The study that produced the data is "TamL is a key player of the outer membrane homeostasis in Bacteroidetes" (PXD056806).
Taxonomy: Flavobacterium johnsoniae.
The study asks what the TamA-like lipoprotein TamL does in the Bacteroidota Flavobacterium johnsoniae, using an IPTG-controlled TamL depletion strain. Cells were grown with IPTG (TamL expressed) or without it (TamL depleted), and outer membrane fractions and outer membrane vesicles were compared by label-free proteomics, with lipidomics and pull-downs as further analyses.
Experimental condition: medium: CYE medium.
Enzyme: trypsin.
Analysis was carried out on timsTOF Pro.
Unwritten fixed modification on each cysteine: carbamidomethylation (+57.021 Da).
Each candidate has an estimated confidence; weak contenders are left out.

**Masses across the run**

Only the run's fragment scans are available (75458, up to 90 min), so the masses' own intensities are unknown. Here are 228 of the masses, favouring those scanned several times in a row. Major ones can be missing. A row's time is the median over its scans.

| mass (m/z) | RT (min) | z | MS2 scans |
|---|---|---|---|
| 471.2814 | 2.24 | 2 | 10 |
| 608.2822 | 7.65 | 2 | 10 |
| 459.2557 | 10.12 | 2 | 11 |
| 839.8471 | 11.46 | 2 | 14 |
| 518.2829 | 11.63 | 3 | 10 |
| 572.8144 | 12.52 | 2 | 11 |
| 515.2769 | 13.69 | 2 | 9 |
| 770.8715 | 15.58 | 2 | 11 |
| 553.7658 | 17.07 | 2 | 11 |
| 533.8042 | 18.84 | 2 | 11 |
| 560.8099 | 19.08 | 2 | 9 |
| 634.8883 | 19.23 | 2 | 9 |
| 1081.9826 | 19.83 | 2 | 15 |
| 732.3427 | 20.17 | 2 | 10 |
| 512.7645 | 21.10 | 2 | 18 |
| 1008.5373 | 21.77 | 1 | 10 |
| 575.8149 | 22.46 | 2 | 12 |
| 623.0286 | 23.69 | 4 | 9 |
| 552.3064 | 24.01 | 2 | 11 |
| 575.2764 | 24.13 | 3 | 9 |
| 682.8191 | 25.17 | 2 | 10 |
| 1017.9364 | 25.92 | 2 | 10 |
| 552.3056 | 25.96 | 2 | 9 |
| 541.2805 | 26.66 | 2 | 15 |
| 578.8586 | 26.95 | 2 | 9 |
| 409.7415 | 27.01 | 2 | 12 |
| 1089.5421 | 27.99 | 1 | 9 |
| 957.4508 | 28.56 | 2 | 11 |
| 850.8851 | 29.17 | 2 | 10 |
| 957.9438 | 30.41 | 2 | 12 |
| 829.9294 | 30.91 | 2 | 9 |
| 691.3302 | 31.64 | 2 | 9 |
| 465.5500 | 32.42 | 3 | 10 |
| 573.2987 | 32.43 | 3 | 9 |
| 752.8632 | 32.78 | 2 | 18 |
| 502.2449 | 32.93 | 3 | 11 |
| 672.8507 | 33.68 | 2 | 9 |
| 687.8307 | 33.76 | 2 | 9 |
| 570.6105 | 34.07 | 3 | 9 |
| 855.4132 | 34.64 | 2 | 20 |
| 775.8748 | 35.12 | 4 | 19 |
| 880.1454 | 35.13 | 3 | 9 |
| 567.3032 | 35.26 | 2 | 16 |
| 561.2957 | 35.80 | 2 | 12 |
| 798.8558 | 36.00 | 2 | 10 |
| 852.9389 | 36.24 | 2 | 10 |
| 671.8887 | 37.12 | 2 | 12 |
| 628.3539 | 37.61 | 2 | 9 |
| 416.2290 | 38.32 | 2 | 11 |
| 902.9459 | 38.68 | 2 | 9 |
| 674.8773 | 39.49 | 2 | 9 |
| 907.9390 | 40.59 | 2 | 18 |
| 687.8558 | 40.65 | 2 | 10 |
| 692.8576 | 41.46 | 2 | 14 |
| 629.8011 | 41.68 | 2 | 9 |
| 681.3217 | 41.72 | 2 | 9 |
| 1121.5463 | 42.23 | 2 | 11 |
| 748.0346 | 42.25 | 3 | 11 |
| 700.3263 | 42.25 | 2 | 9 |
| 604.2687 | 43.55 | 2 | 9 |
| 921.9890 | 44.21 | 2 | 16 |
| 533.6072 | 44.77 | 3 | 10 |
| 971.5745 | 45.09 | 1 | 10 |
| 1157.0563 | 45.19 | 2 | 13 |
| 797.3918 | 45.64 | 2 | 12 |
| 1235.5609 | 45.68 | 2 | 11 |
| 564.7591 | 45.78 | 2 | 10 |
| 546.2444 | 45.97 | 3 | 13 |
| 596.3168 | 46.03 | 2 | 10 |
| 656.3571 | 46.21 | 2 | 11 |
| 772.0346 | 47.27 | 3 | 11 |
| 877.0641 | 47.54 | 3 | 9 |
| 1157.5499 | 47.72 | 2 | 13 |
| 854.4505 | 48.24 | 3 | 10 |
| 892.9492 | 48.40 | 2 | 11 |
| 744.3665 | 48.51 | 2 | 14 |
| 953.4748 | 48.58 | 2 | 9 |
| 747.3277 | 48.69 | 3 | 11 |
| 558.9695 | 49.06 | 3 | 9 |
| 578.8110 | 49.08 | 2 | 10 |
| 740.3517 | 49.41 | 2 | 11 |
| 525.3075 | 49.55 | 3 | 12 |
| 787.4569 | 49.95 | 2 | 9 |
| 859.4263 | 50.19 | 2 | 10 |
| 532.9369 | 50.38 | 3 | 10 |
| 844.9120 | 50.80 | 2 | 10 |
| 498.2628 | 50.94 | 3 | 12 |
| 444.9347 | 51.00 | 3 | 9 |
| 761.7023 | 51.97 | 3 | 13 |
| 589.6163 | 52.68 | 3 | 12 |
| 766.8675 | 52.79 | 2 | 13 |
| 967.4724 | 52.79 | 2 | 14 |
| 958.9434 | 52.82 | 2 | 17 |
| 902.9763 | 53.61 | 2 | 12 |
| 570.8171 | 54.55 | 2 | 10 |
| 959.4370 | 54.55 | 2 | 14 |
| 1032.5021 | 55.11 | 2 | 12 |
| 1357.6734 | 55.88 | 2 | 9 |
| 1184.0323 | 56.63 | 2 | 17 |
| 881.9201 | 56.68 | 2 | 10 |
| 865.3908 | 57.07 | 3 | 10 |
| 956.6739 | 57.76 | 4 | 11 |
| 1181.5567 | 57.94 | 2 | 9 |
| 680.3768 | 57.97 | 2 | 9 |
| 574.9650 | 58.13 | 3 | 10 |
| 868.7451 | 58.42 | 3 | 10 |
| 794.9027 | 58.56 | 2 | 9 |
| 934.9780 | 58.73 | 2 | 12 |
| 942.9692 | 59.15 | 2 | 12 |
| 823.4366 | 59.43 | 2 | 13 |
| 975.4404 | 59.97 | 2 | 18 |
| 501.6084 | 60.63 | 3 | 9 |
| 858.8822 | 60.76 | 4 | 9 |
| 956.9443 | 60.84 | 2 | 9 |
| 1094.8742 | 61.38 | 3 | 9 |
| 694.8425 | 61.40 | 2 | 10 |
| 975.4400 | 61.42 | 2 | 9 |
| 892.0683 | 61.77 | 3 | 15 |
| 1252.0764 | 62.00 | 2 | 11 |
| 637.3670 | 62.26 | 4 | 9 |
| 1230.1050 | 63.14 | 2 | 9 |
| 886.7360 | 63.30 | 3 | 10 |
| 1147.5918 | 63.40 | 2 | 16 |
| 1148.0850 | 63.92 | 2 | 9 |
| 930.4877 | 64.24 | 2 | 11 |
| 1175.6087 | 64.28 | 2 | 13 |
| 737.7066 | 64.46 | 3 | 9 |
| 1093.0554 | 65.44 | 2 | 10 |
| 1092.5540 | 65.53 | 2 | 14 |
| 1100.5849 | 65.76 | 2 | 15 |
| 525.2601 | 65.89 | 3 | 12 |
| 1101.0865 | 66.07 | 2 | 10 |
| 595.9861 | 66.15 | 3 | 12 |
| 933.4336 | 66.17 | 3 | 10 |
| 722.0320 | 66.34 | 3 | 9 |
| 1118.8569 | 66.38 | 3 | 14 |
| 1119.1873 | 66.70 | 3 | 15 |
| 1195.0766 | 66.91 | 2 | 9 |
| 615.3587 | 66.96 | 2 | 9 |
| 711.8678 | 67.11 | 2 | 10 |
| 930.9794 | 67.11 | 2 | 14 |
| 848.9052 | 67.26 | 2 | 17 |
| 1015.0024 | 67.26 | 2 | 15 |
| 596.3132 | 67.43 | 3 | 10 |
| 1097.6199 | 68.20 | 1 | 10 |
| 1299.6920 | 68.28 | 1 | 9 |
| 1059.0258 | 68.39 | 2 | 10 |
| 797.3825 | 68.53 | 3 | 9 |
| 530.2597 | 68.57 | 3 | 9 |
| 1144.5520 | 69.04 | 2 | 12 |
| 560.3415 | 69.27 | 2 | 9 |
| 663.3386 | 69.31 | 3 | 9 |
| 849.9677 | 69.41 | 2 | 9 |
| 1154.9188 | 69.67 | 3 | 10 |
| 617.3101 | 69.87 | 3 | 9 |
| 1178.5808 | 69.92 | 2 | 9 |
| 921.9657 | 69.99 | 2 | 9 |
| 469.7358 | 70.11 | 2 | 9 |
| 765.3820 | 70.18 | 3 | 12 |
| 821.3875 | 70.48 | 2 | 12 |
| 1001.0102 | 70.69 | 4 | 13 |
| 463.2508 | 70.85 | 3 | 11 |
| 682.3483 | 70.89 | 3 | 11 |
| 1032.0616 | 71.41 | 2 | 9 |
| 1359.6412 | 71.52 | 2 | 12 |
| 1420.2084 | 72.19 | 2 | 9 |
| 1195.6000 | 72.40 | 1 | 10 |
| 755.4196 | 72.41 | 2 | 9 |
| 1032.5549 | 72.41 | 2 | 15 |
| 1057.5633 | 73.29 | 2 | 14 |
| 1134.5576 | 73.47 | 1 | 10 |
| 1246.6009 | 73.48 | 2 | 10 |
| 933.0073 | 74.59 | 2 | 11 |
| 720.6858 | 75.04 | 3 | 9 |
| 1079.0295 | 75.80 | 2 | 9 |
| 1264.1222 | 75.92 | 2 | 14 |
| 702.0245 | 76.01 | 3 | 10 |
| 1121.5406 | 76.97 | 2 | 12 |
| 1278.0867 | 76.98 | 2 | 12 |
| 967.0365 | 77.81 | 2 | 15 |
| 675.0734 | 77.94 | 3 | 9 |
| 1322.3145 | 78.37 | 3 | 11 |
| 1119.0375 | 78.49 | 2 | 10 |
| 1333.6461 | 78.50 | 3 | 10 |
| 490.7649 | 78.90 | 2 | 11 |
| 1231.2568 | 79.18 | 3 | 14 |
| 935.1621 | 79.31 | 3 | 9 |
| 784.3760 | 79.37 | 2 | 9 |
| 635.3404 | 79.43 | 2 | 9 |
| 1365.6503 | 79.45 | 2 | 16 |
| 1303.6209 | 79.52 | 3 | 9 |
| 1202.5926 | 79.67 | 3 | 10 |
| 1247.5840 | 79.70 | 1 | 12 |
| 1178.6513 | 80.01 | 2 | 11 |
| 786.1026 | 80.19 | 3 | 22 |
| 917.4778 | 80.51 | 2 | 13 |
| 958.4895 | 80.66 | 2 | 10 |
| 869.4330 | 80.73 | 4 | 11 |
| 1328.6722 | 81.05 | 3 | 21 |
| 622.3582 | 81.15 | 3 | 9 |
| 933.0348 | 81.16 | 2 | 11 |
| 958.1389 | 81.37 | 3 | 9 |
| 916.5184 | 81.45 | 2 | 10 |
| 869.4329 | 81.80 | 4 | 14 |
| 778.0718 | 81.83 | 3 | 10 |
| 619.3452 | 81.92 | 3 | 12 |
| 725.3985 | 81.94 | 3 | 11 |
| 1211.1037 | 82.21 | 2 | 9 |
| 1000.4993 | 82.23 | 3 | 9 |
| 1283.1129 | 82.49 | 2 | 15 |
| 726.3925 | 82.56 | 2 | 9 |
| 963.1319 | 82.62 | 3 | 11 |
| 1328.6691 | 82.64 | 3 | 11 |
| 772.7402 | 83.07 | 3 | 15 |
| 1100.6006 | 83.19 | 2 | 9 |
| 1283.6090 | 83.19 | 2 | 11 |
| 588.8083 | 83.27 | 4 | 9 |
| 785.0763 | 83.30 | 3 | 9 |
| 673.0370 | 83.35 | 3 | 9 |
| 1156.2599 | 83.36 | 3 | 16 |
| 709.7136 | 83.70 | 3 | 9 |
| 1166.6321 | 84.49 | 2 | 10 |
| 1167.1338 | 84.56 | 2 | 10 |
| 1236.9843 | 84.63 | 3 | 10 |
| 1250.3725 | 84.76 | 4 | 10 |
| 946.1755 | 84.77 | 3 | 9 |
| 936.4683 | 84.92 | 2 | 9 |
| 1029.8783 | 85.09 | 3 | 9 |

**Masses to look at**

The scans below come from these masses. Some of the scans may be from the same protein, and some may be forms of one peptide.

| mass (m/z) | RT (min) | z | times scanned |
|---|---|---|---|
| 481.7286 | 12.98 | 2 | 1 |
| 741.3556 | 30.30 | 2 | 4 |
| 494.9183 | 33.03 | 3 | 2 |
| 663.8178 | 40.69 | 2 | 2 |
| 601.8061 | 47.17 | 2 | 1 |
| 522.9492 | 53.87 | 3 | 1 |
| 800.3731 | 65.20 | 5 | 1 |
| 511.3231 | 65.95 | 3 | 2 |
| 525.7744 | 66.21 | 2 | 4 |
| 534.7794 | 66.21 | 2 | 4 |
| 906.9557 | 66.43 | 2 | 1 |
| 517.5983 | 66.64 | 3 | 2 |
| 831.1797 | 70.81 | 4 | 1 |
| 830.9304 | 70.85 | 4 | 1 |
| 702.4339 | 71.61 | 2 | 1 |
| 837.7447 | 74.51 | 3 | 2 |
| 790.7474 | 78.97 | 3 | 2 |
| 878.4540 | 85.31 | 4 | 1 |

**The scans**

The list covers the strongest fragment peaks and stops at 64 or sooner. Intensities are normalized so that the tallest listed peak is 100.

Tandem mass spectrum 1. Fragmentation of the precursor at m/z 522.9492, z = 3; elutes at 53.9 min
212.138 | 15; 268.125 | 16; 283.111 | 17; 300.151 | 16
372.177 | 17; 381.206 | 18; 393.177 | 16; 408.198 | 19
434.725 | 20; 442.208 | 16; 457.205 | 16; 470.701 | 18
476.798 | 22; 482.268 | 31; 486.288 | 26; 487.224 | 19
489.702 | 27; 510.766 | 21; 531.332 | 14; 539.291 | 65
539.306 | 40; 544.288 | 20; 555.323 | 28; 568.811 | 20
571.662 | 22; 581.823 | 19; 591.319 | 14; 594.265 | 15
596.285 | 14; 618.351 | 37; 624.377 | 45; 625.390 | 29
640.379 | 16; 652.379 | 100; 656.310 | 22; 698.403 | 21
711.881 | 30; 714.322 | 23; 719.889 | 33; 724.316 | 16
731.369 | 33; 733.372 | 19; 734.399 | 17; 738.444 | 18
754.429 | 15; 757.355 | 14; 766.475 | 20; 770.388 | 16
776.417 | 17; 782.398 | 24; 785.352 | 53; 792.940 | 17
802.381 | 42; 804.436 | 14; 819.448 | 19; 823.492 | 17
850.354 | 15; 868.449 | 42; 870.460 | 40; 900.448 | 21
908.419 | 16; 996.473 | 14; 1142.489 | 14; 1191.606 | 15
Best candidate: RPIDGLIAYHVANQ (confidence 90%)
Source protein: BadF-type ATPase (SAMN05444388_10259, A0A1M6XRI9)
Fragment matches: 393.18: y7-NH3²⁺ | 482.27: b4 | 539.29: b5 | 568.81: b10²⁺ | 618.35: b11²⁺ | 624.38: a6 | 652.38: b6 | 714.32: y6-NH3 | 785.35: y7-NH3 | 802.38: y7

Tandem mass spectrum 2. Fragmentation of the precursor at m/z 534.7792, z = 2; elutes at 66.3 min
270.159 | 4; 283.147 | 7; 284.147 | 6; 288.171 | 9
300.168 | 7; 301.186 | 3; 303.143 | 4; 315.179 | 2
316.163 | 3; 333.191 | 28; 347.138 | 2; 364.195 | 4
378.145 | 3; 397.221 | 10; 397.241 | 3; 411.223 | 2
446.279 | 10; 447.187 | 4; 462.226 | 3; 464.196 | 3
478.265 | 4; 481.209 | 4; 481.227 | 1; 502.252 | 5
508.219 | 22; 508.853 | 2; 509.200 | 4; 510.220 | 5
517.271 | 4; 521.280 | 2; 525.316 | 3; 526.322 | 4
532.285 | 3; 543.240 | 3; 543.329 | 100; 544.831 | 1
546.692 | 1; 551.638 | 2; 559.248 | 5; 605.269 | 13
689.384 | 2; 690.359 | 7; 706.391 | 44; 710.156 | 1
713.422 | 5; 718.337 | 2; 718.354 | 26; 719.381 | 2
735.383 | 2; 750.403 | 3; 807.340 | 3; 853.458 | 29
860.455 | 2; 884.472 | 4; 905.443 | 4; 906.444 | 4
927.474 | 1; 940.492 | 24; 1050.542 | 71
Best candidate: QSFYPLWK (confidence 99%)
Source protein: PKD domain containing protein (Fjoh_1873, A5FIR6)
Fragment matches: 300.17: internal LW | 315.18: y2-H2O | 316.16: y2-NH3 | 333.19: y2 | 397.22: internal PLW | 446.28: y3 | 508.22: b4-H2O | 509.20: b4-NH3 | 525.32: y4-H2O | 543.33: y4 | 605.27: b5-H2O | 706.39: y5 | 718.35: b6-H2O | 853.46: y6 | 940.49: y7

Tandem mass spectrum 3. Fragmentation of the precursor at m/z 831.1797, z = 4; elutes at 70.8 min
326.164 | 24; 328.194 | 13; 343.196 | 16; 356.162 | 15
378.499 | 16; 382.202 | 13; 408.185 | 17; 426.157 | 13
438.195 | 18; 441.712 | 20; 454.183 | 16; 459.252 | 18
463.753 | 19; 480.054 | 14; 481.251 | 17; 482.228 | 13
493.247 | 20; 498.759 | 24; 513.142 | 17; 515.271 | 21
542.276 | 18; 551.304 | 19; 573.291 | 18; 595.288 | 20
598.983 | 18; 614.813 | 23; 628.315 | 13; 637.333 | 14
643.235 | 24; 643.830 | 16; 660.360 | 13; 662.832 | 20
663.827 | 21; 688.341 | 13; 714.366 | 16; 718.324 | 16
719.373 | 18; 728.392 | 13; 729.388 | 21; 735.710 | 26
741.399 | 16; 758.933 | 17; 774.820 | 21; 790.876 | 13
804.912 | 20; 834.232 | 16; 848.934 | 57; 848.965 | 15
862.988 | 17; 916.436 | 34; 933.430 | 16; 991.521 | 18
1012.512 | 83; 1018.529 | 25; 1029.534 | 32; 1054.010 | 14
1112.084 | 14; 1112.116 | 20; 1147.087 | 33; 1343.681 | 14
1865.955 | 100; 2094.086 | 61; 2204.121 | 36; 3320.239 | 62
Best candidate: no confident match

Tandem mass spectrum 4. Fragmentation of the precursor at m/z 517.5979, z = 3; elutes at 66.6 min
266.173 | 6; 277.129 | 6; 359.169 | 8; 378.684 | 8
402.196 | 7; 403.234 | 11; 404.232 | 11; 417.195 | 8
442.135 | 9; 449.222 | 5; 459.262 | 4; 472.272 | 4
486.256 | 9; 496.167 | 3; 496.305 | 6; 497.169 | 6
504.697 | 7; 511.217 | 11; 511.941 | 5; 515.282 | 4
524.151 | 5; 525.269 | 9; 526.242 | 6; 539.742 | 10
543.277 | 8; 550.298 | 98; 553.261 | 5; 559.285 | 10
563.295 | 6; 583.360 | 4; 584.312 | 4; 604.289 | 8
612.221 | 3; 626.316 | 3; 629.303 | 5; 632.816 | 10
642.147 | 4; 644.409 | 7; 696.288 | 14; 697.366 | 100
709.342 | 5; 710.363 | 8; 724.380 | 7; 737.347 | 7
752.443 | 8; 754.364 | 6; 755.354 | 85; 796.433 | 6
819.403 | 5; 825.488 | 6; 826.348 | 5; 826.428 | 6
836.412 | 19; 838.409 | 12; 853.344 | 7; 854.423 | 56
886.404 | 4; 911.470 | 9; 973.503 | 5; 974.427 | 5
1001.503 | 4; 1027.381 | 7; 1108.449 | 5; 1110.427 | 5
Best candidate: KIEDGPDVFFIDR (confidence 99%)
Source protein: 3-isopropylmalate dehydratase large subunit (leuC, A5FKC6)
Fragment matches: 403.23: y3 | 486.26: b4 | 515.28: a5 | 525.27: b5-H2O | 526.24: b5-NH3 | 543.28: b5 | 550.30: y4 | 697.37: y5 | 737.35: b7-H2O | 755.35: b7 | 796.43: y6 | 826.43: a8 | 836.41: b8-H2O | 854.42: b8 | 911.47: y7 | 973.50: a9 | 1001.50: b9

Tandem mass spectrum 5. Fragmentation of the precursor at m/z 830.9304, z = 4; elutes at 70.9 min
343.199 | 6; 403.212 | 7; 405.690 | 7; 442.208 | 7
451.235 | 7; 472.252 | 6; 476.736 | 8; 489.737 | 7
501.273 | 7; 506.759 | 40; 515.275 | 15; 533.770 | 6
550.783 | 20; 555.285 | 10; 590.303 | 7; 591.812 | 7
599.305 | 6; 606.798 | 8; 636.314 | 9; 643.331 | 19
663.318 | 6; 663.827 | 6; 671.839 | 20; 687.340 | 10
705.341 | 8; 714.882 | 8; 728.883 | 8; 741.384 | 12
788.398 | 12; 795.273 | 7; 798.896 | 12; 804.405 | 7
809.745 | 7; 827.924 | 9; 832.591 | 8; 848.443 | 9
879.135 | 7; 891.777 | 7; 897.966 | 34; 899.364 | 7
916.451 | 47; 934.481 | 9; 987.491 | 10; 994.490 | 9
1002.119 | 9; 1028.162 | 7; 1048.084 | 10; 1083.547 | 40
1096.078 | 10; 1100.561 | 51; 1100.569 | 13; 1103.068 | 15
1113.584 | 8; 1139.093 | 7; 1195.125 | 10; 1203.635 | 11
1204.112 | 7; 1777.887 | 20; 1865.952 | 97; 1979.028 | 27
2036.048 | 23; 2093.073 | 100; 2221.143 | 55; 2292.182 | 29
Best candidate: KTAGNTNTQLAQGGIAVVTNHLQDSFEQHIK (confidence 90%)
Source protein: L-aspartate oxidase (SAMN05444388_11231, A0A1M5TTA7)
Fragment matches: 343.20: internal TQL | 472.25: b5 | 506.76: b10-NH3²⁺ | 515.28: b10²⁺ | 550.78: b11²⁺ | 555.29: b6-H2O | 643.33: b13²⁺ | 663.32: b14-NH3²⁺ | 671.84: b14²⁺ | 687.34: b7 | 788.40: b8 | 798.90: y13²⁺ | 897.97: y15²⁺ | 916.45: b9 | 1083.55: b11-NH3 | 1100.57: b11 | 1777.89: y15-NH3 | 1865.95: y16 | 1979.03: y17 | 2036.05: y18 | 2093.07: y19 | 2221.14: y20 | 2292.18: y21

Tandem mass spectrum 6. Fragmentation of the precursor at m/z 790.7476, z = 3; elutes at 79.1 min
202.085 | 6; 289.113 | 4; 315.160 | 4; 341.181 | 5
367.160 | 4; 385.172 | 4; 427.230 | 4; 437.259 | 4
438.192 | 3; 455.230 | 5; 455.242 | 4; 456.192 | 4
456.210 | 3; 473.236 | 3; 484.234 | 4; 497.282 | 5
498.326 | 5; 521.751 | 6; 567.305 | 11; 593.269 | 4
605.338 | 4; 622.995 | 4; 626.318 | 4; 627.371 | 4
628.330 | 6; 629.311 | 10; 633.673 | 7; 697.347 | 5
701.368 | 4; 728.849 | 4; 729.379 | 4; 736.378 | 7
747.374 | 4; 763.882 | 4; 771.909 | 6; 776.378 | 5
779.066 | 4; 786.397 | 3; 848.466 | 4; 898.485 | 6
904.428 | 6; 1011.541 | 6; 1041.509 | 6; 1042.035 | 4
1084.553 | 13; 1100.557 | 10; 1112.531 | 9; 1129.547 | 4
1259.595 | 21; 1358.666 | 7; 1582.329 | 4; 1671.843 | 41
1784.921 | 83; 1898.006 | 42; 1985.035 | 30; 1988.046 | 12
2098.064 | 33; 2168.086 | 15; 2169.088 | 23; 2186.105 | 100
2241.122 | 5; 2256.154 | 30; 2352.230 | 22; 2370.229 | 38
Best candidate: LASNSLLEALVFAHQASENIDK (confidence 99%)
Source protein: L-aspartate oxidase (SAMN05444388_11231, A0A1M5TTA7)
Fragment matches: 289.11: internal SNS | 455.23: b5-H2O | 455.24: internal VFAH | 456.21: b5-NH3 | 473.24: b5 | 484.23: internal FAHQ | 729.38: y20³⁺ | 736.38: y13²⁺ | 771.91: y14²⁺ | 776.38: y7 | 904.43: y8 | 1041.51: y9 | 1084.55: y20-H2O²⁺ | 1112.53: y10 | 1259.60: y11 | 1358.67: y12 | 1671.84: y15 | 1784.92: y16 | 1898.01: y17 | 1985.04: y18 | 2168.09: y20-H2O | 2169.09: y20-NH3 | 2186.11: y20 | 2370.23: p

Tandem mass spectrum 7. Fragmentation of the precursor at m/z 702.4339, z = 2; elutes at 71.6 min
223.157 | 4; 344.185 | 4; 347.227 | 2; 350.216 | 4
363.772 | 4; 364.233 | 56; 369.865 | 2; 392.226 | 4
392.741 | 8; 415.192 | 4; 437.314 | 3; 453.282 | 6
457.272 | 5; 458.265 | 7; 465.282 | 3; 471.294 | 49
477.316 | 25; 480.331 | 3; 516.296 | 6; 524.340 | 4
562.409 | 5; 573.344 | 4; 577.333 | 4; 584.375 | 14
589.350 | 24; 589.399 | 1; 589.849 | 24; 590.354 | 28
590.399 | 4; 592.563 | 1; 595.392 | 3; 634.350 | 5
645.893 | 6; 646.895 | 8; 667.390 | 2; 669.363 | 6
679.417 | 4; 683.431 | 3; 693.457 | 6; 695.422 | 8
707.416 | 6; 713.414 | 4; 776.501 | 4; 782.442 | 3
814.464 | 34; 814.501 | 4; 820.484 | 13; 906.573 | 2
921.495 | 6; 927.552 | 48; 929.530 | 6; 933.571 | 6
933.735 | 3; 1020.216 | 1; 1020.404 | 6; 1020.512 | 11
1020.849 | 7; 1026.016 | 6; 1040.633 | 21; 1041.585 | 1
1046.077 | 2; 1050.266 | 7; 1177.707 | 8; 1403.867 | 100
Best candidate: LLHIITELPNIK (confidence 99%)
Source protein: L-aspartate oxidase (SAMN05444388_11231, A0A1M5TTA7)
Fragment matches: 364.23: b3 | 453.28: y4-H2O | 465.28: internal HIIT | 471.29: y4 | 477.32: b4 | 562.41: a5 | 584.38: y5 | 589.35: y10²⁺ | 589.85: y10²⁺+i | 590.35: y10²⁺+2i | 590.40: b5 | 645.89: y11²⁺ | 713.41: y6 | 814.46: y7 | 820.48: b7 | 927.55: y8 | 933.57: b8 | 1040.63: y9 | 1177.71: y10 | 1403.87: p

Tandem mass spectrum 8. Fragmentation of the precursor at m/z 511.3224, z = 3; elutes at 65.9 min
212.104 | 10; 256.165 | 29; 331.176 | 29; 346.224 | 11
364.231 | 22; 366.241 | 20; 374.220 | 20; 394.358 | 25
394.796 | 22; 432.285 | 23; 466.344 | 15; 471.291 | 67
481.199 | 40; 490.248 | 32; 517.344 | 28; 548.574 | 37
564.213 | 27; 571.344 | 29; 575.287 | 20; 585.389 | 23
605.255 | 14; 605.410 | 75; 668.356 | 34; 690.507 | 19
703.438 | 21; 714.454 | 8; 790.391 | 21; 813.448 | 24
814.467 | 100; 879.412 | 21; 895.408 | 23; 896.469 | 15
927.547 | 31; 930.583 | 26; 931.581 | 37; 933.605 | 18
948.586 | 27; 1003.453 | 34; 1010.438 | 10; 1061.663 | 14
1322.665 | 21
Compared with scan 7, this peptide measures about 128.09 Da heavier. Recurring here: that scan's y4, y7 and y8. Moved by the same mass: that scan's b4 to 605.41 (b5 here), b7 to 948.59 (b8 here), b8 to 1061.66 (b9 here).
Best candidate: KLLHIITELPNIK (confidence 90%)
Source protein: L-aspartate oxidase (SAMN05444388_11231, A0A1M5TTA7)
Fragment matches: 364.23: internal LLH | 471.29: y4 | 571.34: b10-NH3²⁺ | 605.41: b5 | 814.47: y7 | 927.55: y8 | 948.59: b8 | 1061.66: b9

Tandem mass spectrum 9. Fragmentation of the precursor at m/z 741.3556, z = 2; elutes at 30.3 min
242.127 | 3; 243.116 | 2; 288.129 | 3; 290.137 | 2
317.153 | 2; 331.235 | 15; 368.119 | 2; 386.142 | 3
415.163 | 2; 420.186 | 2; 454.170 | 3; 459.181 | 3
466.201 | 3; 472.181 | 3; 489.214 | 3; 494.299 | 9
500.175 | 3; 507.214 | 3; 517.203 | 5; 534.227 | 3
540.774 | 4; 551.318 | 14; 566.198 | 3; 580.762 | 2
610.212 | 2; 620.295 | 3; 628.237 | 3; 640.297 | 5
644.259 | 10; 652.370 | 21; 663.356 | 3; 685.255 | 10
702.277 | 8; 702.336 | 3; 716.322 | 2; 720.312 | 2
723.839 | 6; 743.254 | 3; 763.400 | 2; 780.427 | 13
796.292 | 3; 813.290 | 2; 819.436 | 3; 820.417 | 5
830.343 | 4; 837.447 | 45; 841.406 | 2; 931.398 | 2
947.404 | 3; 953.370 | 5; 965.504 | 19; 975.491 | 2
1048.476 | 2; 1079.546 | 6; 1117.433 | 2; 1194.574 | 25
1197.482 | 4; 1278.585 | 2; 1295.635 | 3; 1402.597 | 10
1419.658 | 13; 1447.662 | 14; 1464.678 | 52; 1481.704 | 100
Best candidate: WTDNQGQTGYLAK (confidence 99%)
Source protein: PKD domain containing protein (Fjoh_1873, A5FIR6)
Fragment matches: 331.24: y3 | 459.18: internal TDNQ | 494.30: y4 | 500.18: b4-NH3 | 517.20: b4 | 551.32: y5 | 628.24: b5-NH3 | 652.37: y6 | 685.26: b6-NH3 | 702.28: b6 | 763.40: y7-NH3 | 780.43: y7 | 819.44: y8-H2O | 820.42: y8-NH3 | 830.34: b7 | 837.45: y8 | 931.40: b8 | 965.50: y9 | 1079.55: y10 | 1194.57: y11 | 1278.59: y12-NH3 | 1295.64: y12 | 1481.70: p

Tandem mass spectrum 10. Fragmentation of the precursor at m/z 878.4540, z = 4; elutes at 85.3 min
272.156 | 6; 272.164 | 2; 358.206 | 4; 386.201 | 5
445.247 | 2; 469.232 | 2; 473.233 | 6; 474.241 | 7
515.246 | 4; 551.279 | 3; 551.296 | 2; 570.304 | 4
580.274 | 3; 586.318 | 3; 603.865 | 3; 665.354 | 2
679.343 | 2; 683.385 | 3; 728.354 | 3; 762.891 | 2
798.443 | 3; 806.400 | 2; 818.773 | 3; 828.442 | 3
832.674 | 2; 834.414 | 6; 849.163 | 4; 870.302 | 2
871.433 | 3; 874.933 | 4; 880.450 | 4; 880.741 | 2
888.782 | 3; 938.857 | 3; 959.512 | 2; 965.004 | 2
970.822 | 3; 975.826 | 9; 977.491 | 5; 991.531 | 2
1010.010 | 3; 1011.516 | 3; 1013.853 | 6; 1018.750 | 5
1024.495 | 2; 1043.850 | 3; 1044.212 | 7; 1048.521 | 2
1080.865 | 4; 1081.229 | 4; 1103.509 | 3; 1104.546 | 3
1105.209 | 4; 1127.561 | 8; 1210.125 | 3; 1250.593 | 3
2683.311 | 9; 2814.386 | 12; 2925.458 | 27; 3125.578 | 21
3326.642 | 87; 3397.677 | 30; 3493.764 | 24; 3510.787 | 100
Against scan 6, this peptide measures about 1140.57 Da heavier. Recurring here: scan 6's b5. Moved by the same mass: scan 6's y16 to 2925.46 (y26 here), y18 to 3125.58 (y28 here), y20 to 3326.64 (y30 here).
Best candidate: LASNSLLEALVFAHQASENIDKTIDSFQFSSK (confidence 90%)
Source protein: L-aspartate oxidase (SAMN05444388_11231, A0A1M5TTA7)
Fragment matches: 358.21: a4 | 386.20: b4 | 473.23: b5 | 586.32: b6 | 806.40: y14-H2O²⁺ | 828.44: b8 | 871.43: y23³⁺ | 975.83: y26³⁺ | 2683.31: y24 | 2925.46: y26 | 3125.58: y28 | 3326.64: y30 | 3397.68: y31

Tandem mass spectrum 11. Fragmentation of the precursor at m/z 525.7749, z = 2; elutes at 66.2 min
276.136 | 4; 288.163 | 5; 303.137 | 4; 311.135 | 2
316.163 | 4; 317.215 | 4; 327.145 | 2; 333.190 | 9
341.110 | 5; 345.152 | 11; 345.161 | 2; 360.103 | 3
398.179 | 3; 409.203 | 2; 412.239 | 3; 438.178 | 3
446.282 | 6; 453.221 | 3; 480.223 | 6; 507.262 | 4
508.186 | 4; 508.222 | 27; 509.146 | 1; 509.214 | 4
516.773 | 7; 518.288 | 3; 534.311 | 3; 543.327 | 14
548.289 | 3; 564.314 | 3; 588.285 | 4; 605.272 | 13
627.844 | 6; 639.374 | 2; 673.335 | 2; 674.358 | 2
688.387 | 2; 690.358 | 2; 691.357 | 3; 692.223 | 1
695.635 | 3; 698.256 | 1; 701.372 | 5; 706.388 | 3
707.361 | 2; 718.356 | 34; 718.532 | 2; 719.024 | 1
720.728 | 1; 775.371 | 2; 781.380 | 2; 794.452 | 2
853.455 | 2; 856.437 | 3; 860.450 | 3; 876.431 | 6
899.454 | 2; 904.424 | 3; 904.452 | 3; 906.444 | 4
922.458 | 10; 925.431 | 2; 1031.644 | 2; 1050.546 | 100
Against scan 2, the neutral mass is about 18.01 Da lighter. Shared peaks include scan 2's y2, y3, y4, y5 and y6.
Best candidate: QS[Dehydrated]FYPLWK (confidence 90%)
Source protein: PKD domain containing protein (Fjoh_1873, A5FIR6)
Fragment matches: 316.16: y2-NH3 | 327.15: b3-H2O | 333.19: y2 | 345.15: b3 | 446.28: y3 | 480.22: a4 | 508.22: b4 | 516.77: p-H2O²⁺ | 543.33: y4 | 605.27: b5 | 690.36: a6 | 706.39: y5 | 718.36: b6 | 853.46: y6 | 876.43: a7 | 904.42: b7

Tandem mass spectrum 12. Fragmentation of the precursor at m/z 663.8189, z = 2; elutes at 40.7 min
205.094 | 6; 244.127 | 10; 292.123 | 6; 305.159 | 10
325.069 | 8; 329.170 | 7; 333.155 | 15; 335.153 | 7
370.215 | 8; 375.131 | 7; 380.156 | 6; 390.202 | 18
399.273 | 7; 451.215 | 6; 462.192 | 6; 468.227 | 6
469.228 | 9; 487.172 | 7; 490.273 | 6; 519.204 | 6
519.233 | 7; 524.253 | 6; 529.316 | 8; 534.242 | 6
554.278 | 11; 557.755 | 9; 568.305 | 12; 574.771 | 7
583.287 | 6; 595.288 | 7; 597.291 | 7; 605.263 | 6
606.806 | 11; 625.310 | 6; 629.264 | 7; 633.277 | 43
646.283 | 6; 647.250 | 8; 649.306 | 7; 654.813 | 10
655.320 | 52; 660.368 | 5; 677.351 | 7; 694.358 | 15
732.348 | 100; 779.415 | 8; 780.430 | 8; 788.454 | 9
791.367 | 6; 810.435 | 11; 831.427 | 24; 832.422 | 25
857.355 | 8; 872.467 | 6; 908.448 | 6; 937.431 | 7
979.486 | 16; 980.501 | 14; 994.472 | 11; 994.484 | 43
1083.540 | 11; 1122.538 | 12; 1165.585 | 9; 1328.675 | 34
Best candidate: GFGAYVVNEDQK (confidence 99%)
Source protein: L-aspartate oxidase (SAMN05444388_11231, A0A1M5TTA7)
Fragment matches: 205.09: b2 | 305.16: a4 | 333.16: b4 | 390.20: y3 | 519.23: y4 | 524.25: y9-H2O²⁺ | 595.29: b6 | 633.28: y5 | 654.81: p-H2O²⁺ | 694.36: b7 | 732.35: y6 | 791.37: b8-NH3 | 831.43: y7 | 937.43: b9 | 994.48: y8 | 1122.54: y10

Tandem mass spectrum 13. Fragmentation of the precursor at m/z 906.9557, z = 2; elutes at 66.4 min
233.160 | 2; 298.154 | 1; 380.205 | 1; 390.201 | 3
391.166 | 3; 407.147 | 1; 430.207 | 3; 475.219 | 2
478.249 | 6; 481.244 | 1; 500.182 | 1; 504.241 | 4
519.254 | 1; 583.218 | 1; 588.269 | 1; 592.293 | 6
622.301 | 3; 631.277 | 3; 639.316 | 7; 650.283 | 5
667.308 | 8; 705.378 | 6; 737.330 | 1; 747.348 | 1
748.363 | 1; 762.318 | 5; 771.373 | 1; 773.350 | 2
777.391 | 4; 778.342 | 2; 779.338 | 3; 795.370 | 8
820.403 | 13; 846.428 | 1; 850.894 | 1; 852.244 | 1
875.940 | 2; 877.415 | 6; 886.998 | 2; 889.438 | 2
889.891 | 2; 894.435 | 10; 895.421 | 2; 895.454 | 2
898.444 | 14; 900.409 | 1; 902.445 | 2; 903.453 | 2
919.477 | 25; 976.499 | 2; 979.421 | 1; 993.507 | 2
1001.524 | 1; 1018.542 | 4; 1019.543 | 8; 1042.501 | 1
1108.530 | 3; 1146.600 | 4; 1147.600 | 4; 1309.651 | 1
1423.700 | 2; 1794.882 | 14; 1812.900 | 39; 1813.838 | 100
Best candidate: LFENYQVVDLNTETK (confidence 99%)
Source protein: L-aspartate oxidase (SAMN05444388_11231, A0A1M5TTA7)
Fragment matches: 390.20: b3 | 478.25: y4 | 504.24: b4 | 592.29: y5 | 639.32: a5 | 650.28: b5-NH3 | 667.31: b5 | 705.38: y6 | 778.34: b6-NH3 | 795.37: b6 | 820.40: y7 | 877.42: b7-NH3 | 894.44: b7 | 898.44: p-NH3²⁺ | 902.45: y8-NH3 | 903.45: y8-NH3+i | 919.48: y8 | 993.51: b8 | 1001.52: y9-NH3 | 1018.54: y9 | 1108.53: b9 | 1146.60: y10 | 1147.60: y10+i | 1309.65: y11 | 1423.70: y12 | 1812.90: p

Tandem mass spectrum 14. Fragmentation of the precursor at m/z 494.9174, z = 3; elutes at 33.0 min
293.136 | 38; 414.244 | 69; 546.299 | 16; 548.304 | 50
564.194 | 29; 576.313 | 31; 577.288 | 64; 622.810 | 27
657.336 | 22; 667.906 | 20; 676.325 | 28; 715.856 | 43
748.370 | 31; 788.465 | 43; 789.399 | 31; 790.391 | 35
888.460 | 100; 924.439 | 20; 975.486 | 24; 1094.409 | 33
Relative to scan 12, the neutral mass is about 156.11 Da heavier. Moved by the same mass: scan 12's y3 to 546.30 (y4 here), y5 to 789.40 (y6 here), y6 to 888.46 (y7 here).
Best candidate: GFGAYVVNEDQKR (confidence 90%)
Source protein: L-aspartate oxidase (SAMN05444388_11231, A0A1M5TTA7)
Fragment matches: 414.24: y3-NH3 | 546.30: y4 | 577.29: b6-H2O | 657.34: y5-H2O | 789.40: y6 | 790.39: b8-H2O | 888.46: y7

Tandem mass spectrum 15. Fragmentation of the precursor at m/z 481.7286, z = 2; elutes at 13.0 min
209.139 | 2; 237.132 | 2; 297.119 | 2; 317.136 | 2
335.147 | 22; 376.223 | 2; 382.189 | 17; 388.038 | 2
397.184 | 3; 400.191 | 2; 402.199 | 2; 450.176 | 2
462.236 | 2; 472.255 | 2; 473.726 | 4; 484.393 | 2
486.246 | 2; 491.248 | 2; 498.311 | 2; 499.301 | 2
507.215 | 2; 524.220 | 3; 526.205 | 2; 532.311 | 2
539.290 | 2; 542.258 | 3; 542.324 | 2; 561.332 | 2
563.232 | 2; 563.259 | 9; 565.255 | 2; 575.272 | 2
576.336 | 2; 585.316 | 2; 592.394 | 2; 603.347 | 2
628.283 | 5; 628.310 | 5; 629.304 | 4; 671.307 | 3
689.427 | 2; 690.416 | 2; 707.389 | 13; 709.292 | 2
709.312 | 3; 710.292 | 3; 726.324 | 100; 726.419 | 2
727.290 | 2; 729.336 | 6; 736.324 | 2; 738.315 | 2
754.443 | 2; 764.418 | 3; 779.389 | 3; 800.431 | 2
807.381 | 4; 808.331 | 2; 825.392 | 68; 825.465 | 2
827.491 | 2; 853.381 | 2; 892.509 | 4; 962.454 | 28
Best candidate: HVYLDCR (confidence 99%)
Source protein: L-aspartate oxidase (SAMN05444388_11231, A0A1M5TTA7)
Fragment matches: 209.14: a2 | 237.13: b2 | 317.14: y2-H2O | 335.15: y2 | 376.22: internal VYL | 382.19: b3-H2O | 400.19: b3 | 450.18: y3 | 491.25: internal VYLD | 563.26: y4 | 628.31: b5 | 709.29: y5-NH3 | 726.32: y5 | 807.38: y6-H2O | 825.39: y6 | 962.45: p

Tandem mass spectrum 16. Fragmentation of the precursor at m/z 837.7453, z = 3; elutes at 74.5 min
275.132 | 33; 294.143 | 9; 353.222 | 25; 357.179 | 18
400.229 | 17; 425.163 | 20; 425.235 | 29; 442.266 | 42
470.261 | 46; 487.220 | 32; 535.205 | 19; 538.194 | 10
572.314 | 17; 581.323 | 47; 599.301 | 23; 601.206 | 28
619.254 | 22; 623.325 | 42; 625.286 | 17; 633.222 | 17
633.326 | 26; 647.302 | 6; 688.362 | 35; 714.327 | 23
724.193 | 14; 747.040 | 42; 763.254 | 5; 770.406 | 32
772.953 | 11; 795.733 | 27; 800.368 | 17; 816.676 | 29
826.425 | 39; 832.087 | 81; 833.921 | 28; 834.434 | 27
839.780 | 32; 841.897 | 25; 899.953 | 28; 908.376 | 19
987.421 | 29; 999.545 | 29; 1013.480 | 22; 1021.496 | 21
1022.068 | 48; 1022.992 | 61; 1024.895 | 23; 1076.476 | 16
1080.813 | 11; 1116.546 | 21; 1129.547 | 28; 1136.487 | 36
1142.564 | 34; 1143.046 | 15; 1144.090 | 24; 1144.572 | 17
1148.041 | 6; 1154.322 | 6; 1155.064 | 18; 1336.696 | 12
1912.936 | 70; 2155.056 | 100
Best candidate: AGVEIEDMQYIQFHPTALYTGK (confidence 90%)
Source protein: L-aspartate oxidase (SAMN05444388_11231, A0A1M5TTA7)
Fragment matches: 357.18: b4 | 442.27: a5 | 470.26: b5 | 538.19: internal DMQY | 581.32: y5 | 599.30: b6 | 623.33: y11-NH3²⁺ | 688.36: y12²⁺ | 714.33: b7 | 833.92: y14²⁺ | 1013.48: b18-H2O²⁺ | 1021.50: y17²⁺ | 1136.49: b10 | 1142.56: y19²⁺ | 1912.94: y16 | 2155.06: y18

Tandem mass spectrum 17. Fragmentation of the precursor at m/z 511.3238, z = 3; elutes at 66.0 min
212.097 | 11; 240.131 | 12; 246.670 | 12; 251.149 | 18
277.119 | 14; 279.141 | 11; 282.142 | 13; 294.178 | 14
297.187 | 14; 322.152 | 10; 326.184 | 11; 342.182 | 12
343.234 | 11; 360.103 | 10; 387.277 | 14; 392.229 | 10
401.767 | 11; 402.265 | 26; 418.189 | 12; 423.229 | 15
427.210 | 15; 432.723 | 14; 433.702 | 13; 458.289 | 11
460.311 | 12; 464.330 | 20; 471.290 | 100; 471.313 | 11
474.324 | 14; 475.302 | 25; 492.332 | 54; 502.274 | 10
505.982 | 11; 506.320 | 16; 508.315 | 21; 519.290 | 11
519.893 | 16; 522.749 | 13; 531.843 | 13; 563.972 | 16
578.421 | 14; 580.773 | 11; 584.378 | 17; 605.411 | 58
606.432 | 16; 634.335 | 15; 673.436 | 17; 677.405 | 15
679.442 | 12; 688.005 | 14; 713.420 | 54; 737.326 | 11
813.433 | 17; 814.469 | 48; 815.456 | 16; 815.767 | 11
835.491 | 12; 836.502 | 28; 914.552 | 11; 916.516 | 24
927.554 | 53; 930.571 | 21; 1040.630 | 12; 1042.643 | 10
The same precursor as scan 8 and at about the same time. The peaks in common include that scan's b5, y4, y7 and y8.
Best candidate: KLLHIITELPNIK (confidence 99%)
Source protein: L-aspartate oxidase (SAMN05444388_11231, A0A1M5TTA7)
Fragment matches: 246.67: b4²⁺ | 251.15: internal LH | 401.77: b7-NH3²⁺ | 471.29: y4 | 474.32: b4-H2O | 475.30: b4-NH3 | 492.33: b4 | 584.38: y5 | 605.41: b5 | 713.42: y6 | 814.47: y7 | 927.55: y8 | 930.57: b8-H2O | 1040.63: y9

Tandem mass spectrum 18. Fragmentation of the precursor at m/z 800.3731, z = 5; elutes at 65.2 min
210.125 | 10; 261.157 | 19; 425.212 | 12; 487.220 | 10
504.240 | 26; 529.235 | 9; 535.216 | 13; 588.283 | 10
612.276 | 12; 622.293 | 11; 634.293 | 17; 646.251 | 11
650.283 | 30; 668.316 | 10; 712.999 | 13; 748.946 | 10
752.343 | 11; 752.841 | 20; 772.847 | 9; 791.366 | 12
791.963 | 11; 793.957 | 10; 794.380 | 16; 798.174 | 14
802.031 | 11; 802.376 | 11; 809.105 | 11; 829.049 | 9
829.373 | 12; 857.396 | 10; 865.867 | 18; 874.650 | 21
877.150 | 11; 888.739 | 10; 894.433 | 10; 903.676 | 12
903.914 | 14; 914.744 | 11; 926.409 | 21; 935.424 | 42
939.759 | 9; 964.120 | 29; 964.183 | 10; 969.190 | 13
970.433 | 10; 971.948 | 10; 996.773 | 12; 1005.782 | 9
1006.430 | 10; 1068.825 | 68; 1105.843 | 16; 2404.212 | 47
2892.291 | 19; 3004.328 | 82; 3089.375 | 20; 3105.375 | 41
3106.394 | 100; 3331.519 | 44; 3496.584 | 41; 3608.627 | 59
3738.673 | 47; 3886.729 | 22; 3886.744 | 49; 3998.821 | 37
Compared with scan 13, the neutral mass is about 2184.93 Da heavier. The peaks in common include scan 13's b4 and b7. Shifted by that mass: scan 13's y10 to 3331.52 (y28 here).
Best candidate: LFENYQVVDLNTETKENETHCTGAFFYDKNENK (confidence 90%)
Source protein: L-aspartate oxidase (SAMN05444388_11231, A0A1M5TTA7)
Fragment matches: 261.16: b2 | 487.22: b4-NH3 | 504.24: b4 | 535.22: internal ENYQ | 650.28: b5-NH3 | 802.38: b20³⁺ | 865.87: y14²⁺ | 894.43: b7 | 926.41: y23³⁺ | 964.12: y24³⁺ | 3331.52: y28 | 3608.63: b30

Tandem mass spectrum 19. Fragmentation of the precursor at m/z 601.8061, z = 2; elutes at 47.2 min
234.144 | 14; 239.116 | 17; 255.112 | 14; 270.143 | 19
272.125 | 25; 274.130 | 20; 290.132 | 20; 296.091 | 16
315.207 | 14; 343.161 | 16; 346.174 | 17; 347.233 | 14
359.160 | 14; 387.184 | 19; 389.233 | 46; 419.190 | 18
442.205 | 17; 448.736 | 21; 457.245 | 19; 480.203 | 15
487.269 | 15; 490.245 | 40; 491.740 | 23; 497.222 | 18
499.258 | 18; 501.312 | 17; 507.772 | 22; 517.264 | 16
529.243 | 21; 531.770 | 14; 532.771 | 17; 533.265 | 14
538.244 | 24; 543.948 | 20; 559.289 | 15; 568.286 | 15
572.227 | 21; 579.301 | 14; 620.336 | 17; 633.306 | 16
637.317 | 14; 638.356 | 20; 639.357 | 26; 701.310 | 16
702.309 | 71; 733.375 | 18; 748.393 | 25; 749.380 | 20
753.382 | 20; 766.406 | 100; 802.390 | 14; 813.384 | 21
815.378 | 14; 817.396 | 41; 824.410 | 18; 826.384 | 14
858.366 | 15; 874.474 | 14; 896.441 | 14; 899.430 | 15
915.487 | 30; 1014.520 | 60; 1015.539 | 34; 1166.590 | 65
Best candidate: STTFQQYLSK (confidence 99%)
Source protein: ABC transporter related (Fjoh_2200, A5FHT7)
Fragment matches: 234.14: y2 | 272.13: b3-H2O | 290.13: b3 | 347.23: y3 | 419.19: b4-H2O | 448.74: y7-NH3²⁺ | 457.25: y7²⁺ | 499.26: y8-NH3²⁺ | 507.77: y8²⁺ | 620.34: y5-H2O | 638.36: y5 | 748.39: y6-H2O | 749.38: y6-NH3 | 766.41: y6 | 896.44: y7-NH3 | 1014.52: y8

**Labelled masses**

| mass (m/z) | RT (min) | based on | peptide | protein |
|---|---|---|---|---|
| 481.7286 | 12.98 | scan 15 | HVYLDCR | L-aspartate oxidase (A0A1M5TTA7) |
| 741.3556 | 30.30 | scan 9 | WTDNQGQTGYLAK | PKD domain containing protein (A5FIR6) |
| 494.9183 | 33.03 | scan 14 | GFGAYVVNEDQKR | L-aspartate oxidase (A0A1M5TTA7) |
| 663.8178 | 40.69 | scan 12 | GFGAYVVNEDQK | L-aspartate oxidase (A0A1M5TTA7) |
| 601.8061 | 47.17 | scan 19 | STTFQQYLSK | ABC transporter related (A5FHT7) |
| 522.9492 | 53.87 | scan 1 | RPIDGLIAYHVANQ | BadF-type ATPase (A0A1M6XRI9) |
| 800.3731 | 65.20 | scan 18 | LFENYQVVDLNTETKENETHCTGAFFYDKNENK | L-aspartate oxidase (A0A1M5TTA7) |
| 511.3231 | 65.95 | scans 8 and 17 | KLLHIITELPNIK | L-aspartate oxidase (A0A1M5TTA7) |
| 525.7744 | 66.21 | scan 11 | QS[Dehydrated]FYPLWK | PKD domain containing protein (A5FIR6) |
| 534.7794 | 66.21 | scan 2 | QSFYPLWK | PKD domain containing protein (A5FIR6) |
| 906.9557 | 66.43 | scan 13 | LFENYQVVDLNTETK | L-aspartate oxidase (A0A1M5TTA7) |
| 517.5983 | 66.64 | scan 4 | KIEDGPDVFFIDR | leuC |
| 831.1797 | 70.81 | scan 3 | unknown | - |
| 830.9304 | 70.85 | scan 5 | KTAGNTNTQLAQGGIAVVTNHLQDSFEQHIK | L-aspartate oxidase (A0A1M5TTA7) |
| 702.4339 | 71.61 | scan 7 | LLHIITELPNIK | L-aspartate oxidase (A0A1M5TTA7) |
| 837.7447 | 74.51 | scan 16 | AGVEIEDMQYIQFHPTALYTGK | L-aspartate oxidase (A0A1M5TTA7) |
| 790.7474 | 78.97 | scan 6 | LASNSLLEALVFAHQASENIDK | L-aspartate oxidase (A0A1M5TTA7) |
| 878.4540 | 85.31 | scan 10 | LASNSLLEALVFAHQASENIDKTIDSFQFSSK | L-aspartate oxidase (A0A1M5TTA7) |

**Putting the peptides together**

- Scans 2, 9 and 11: 2 peptides of PKD domain containing protein (Fjoh_1873, A5FIR6). These scans cover residues 397-409 and 415-422 of its 519 residues.
- Scans 5, 6, 7, 8, 10, 12, 13, 14, 15, 16, 17 and 18: 11 peptides of L-aspartate oxidase (SAMN05444388_11231, A0A1M5TTA7). These scans cover residues 37-67, 138-183, 223-244, 257-269, 301-307 and 380-411 of its 507 residues.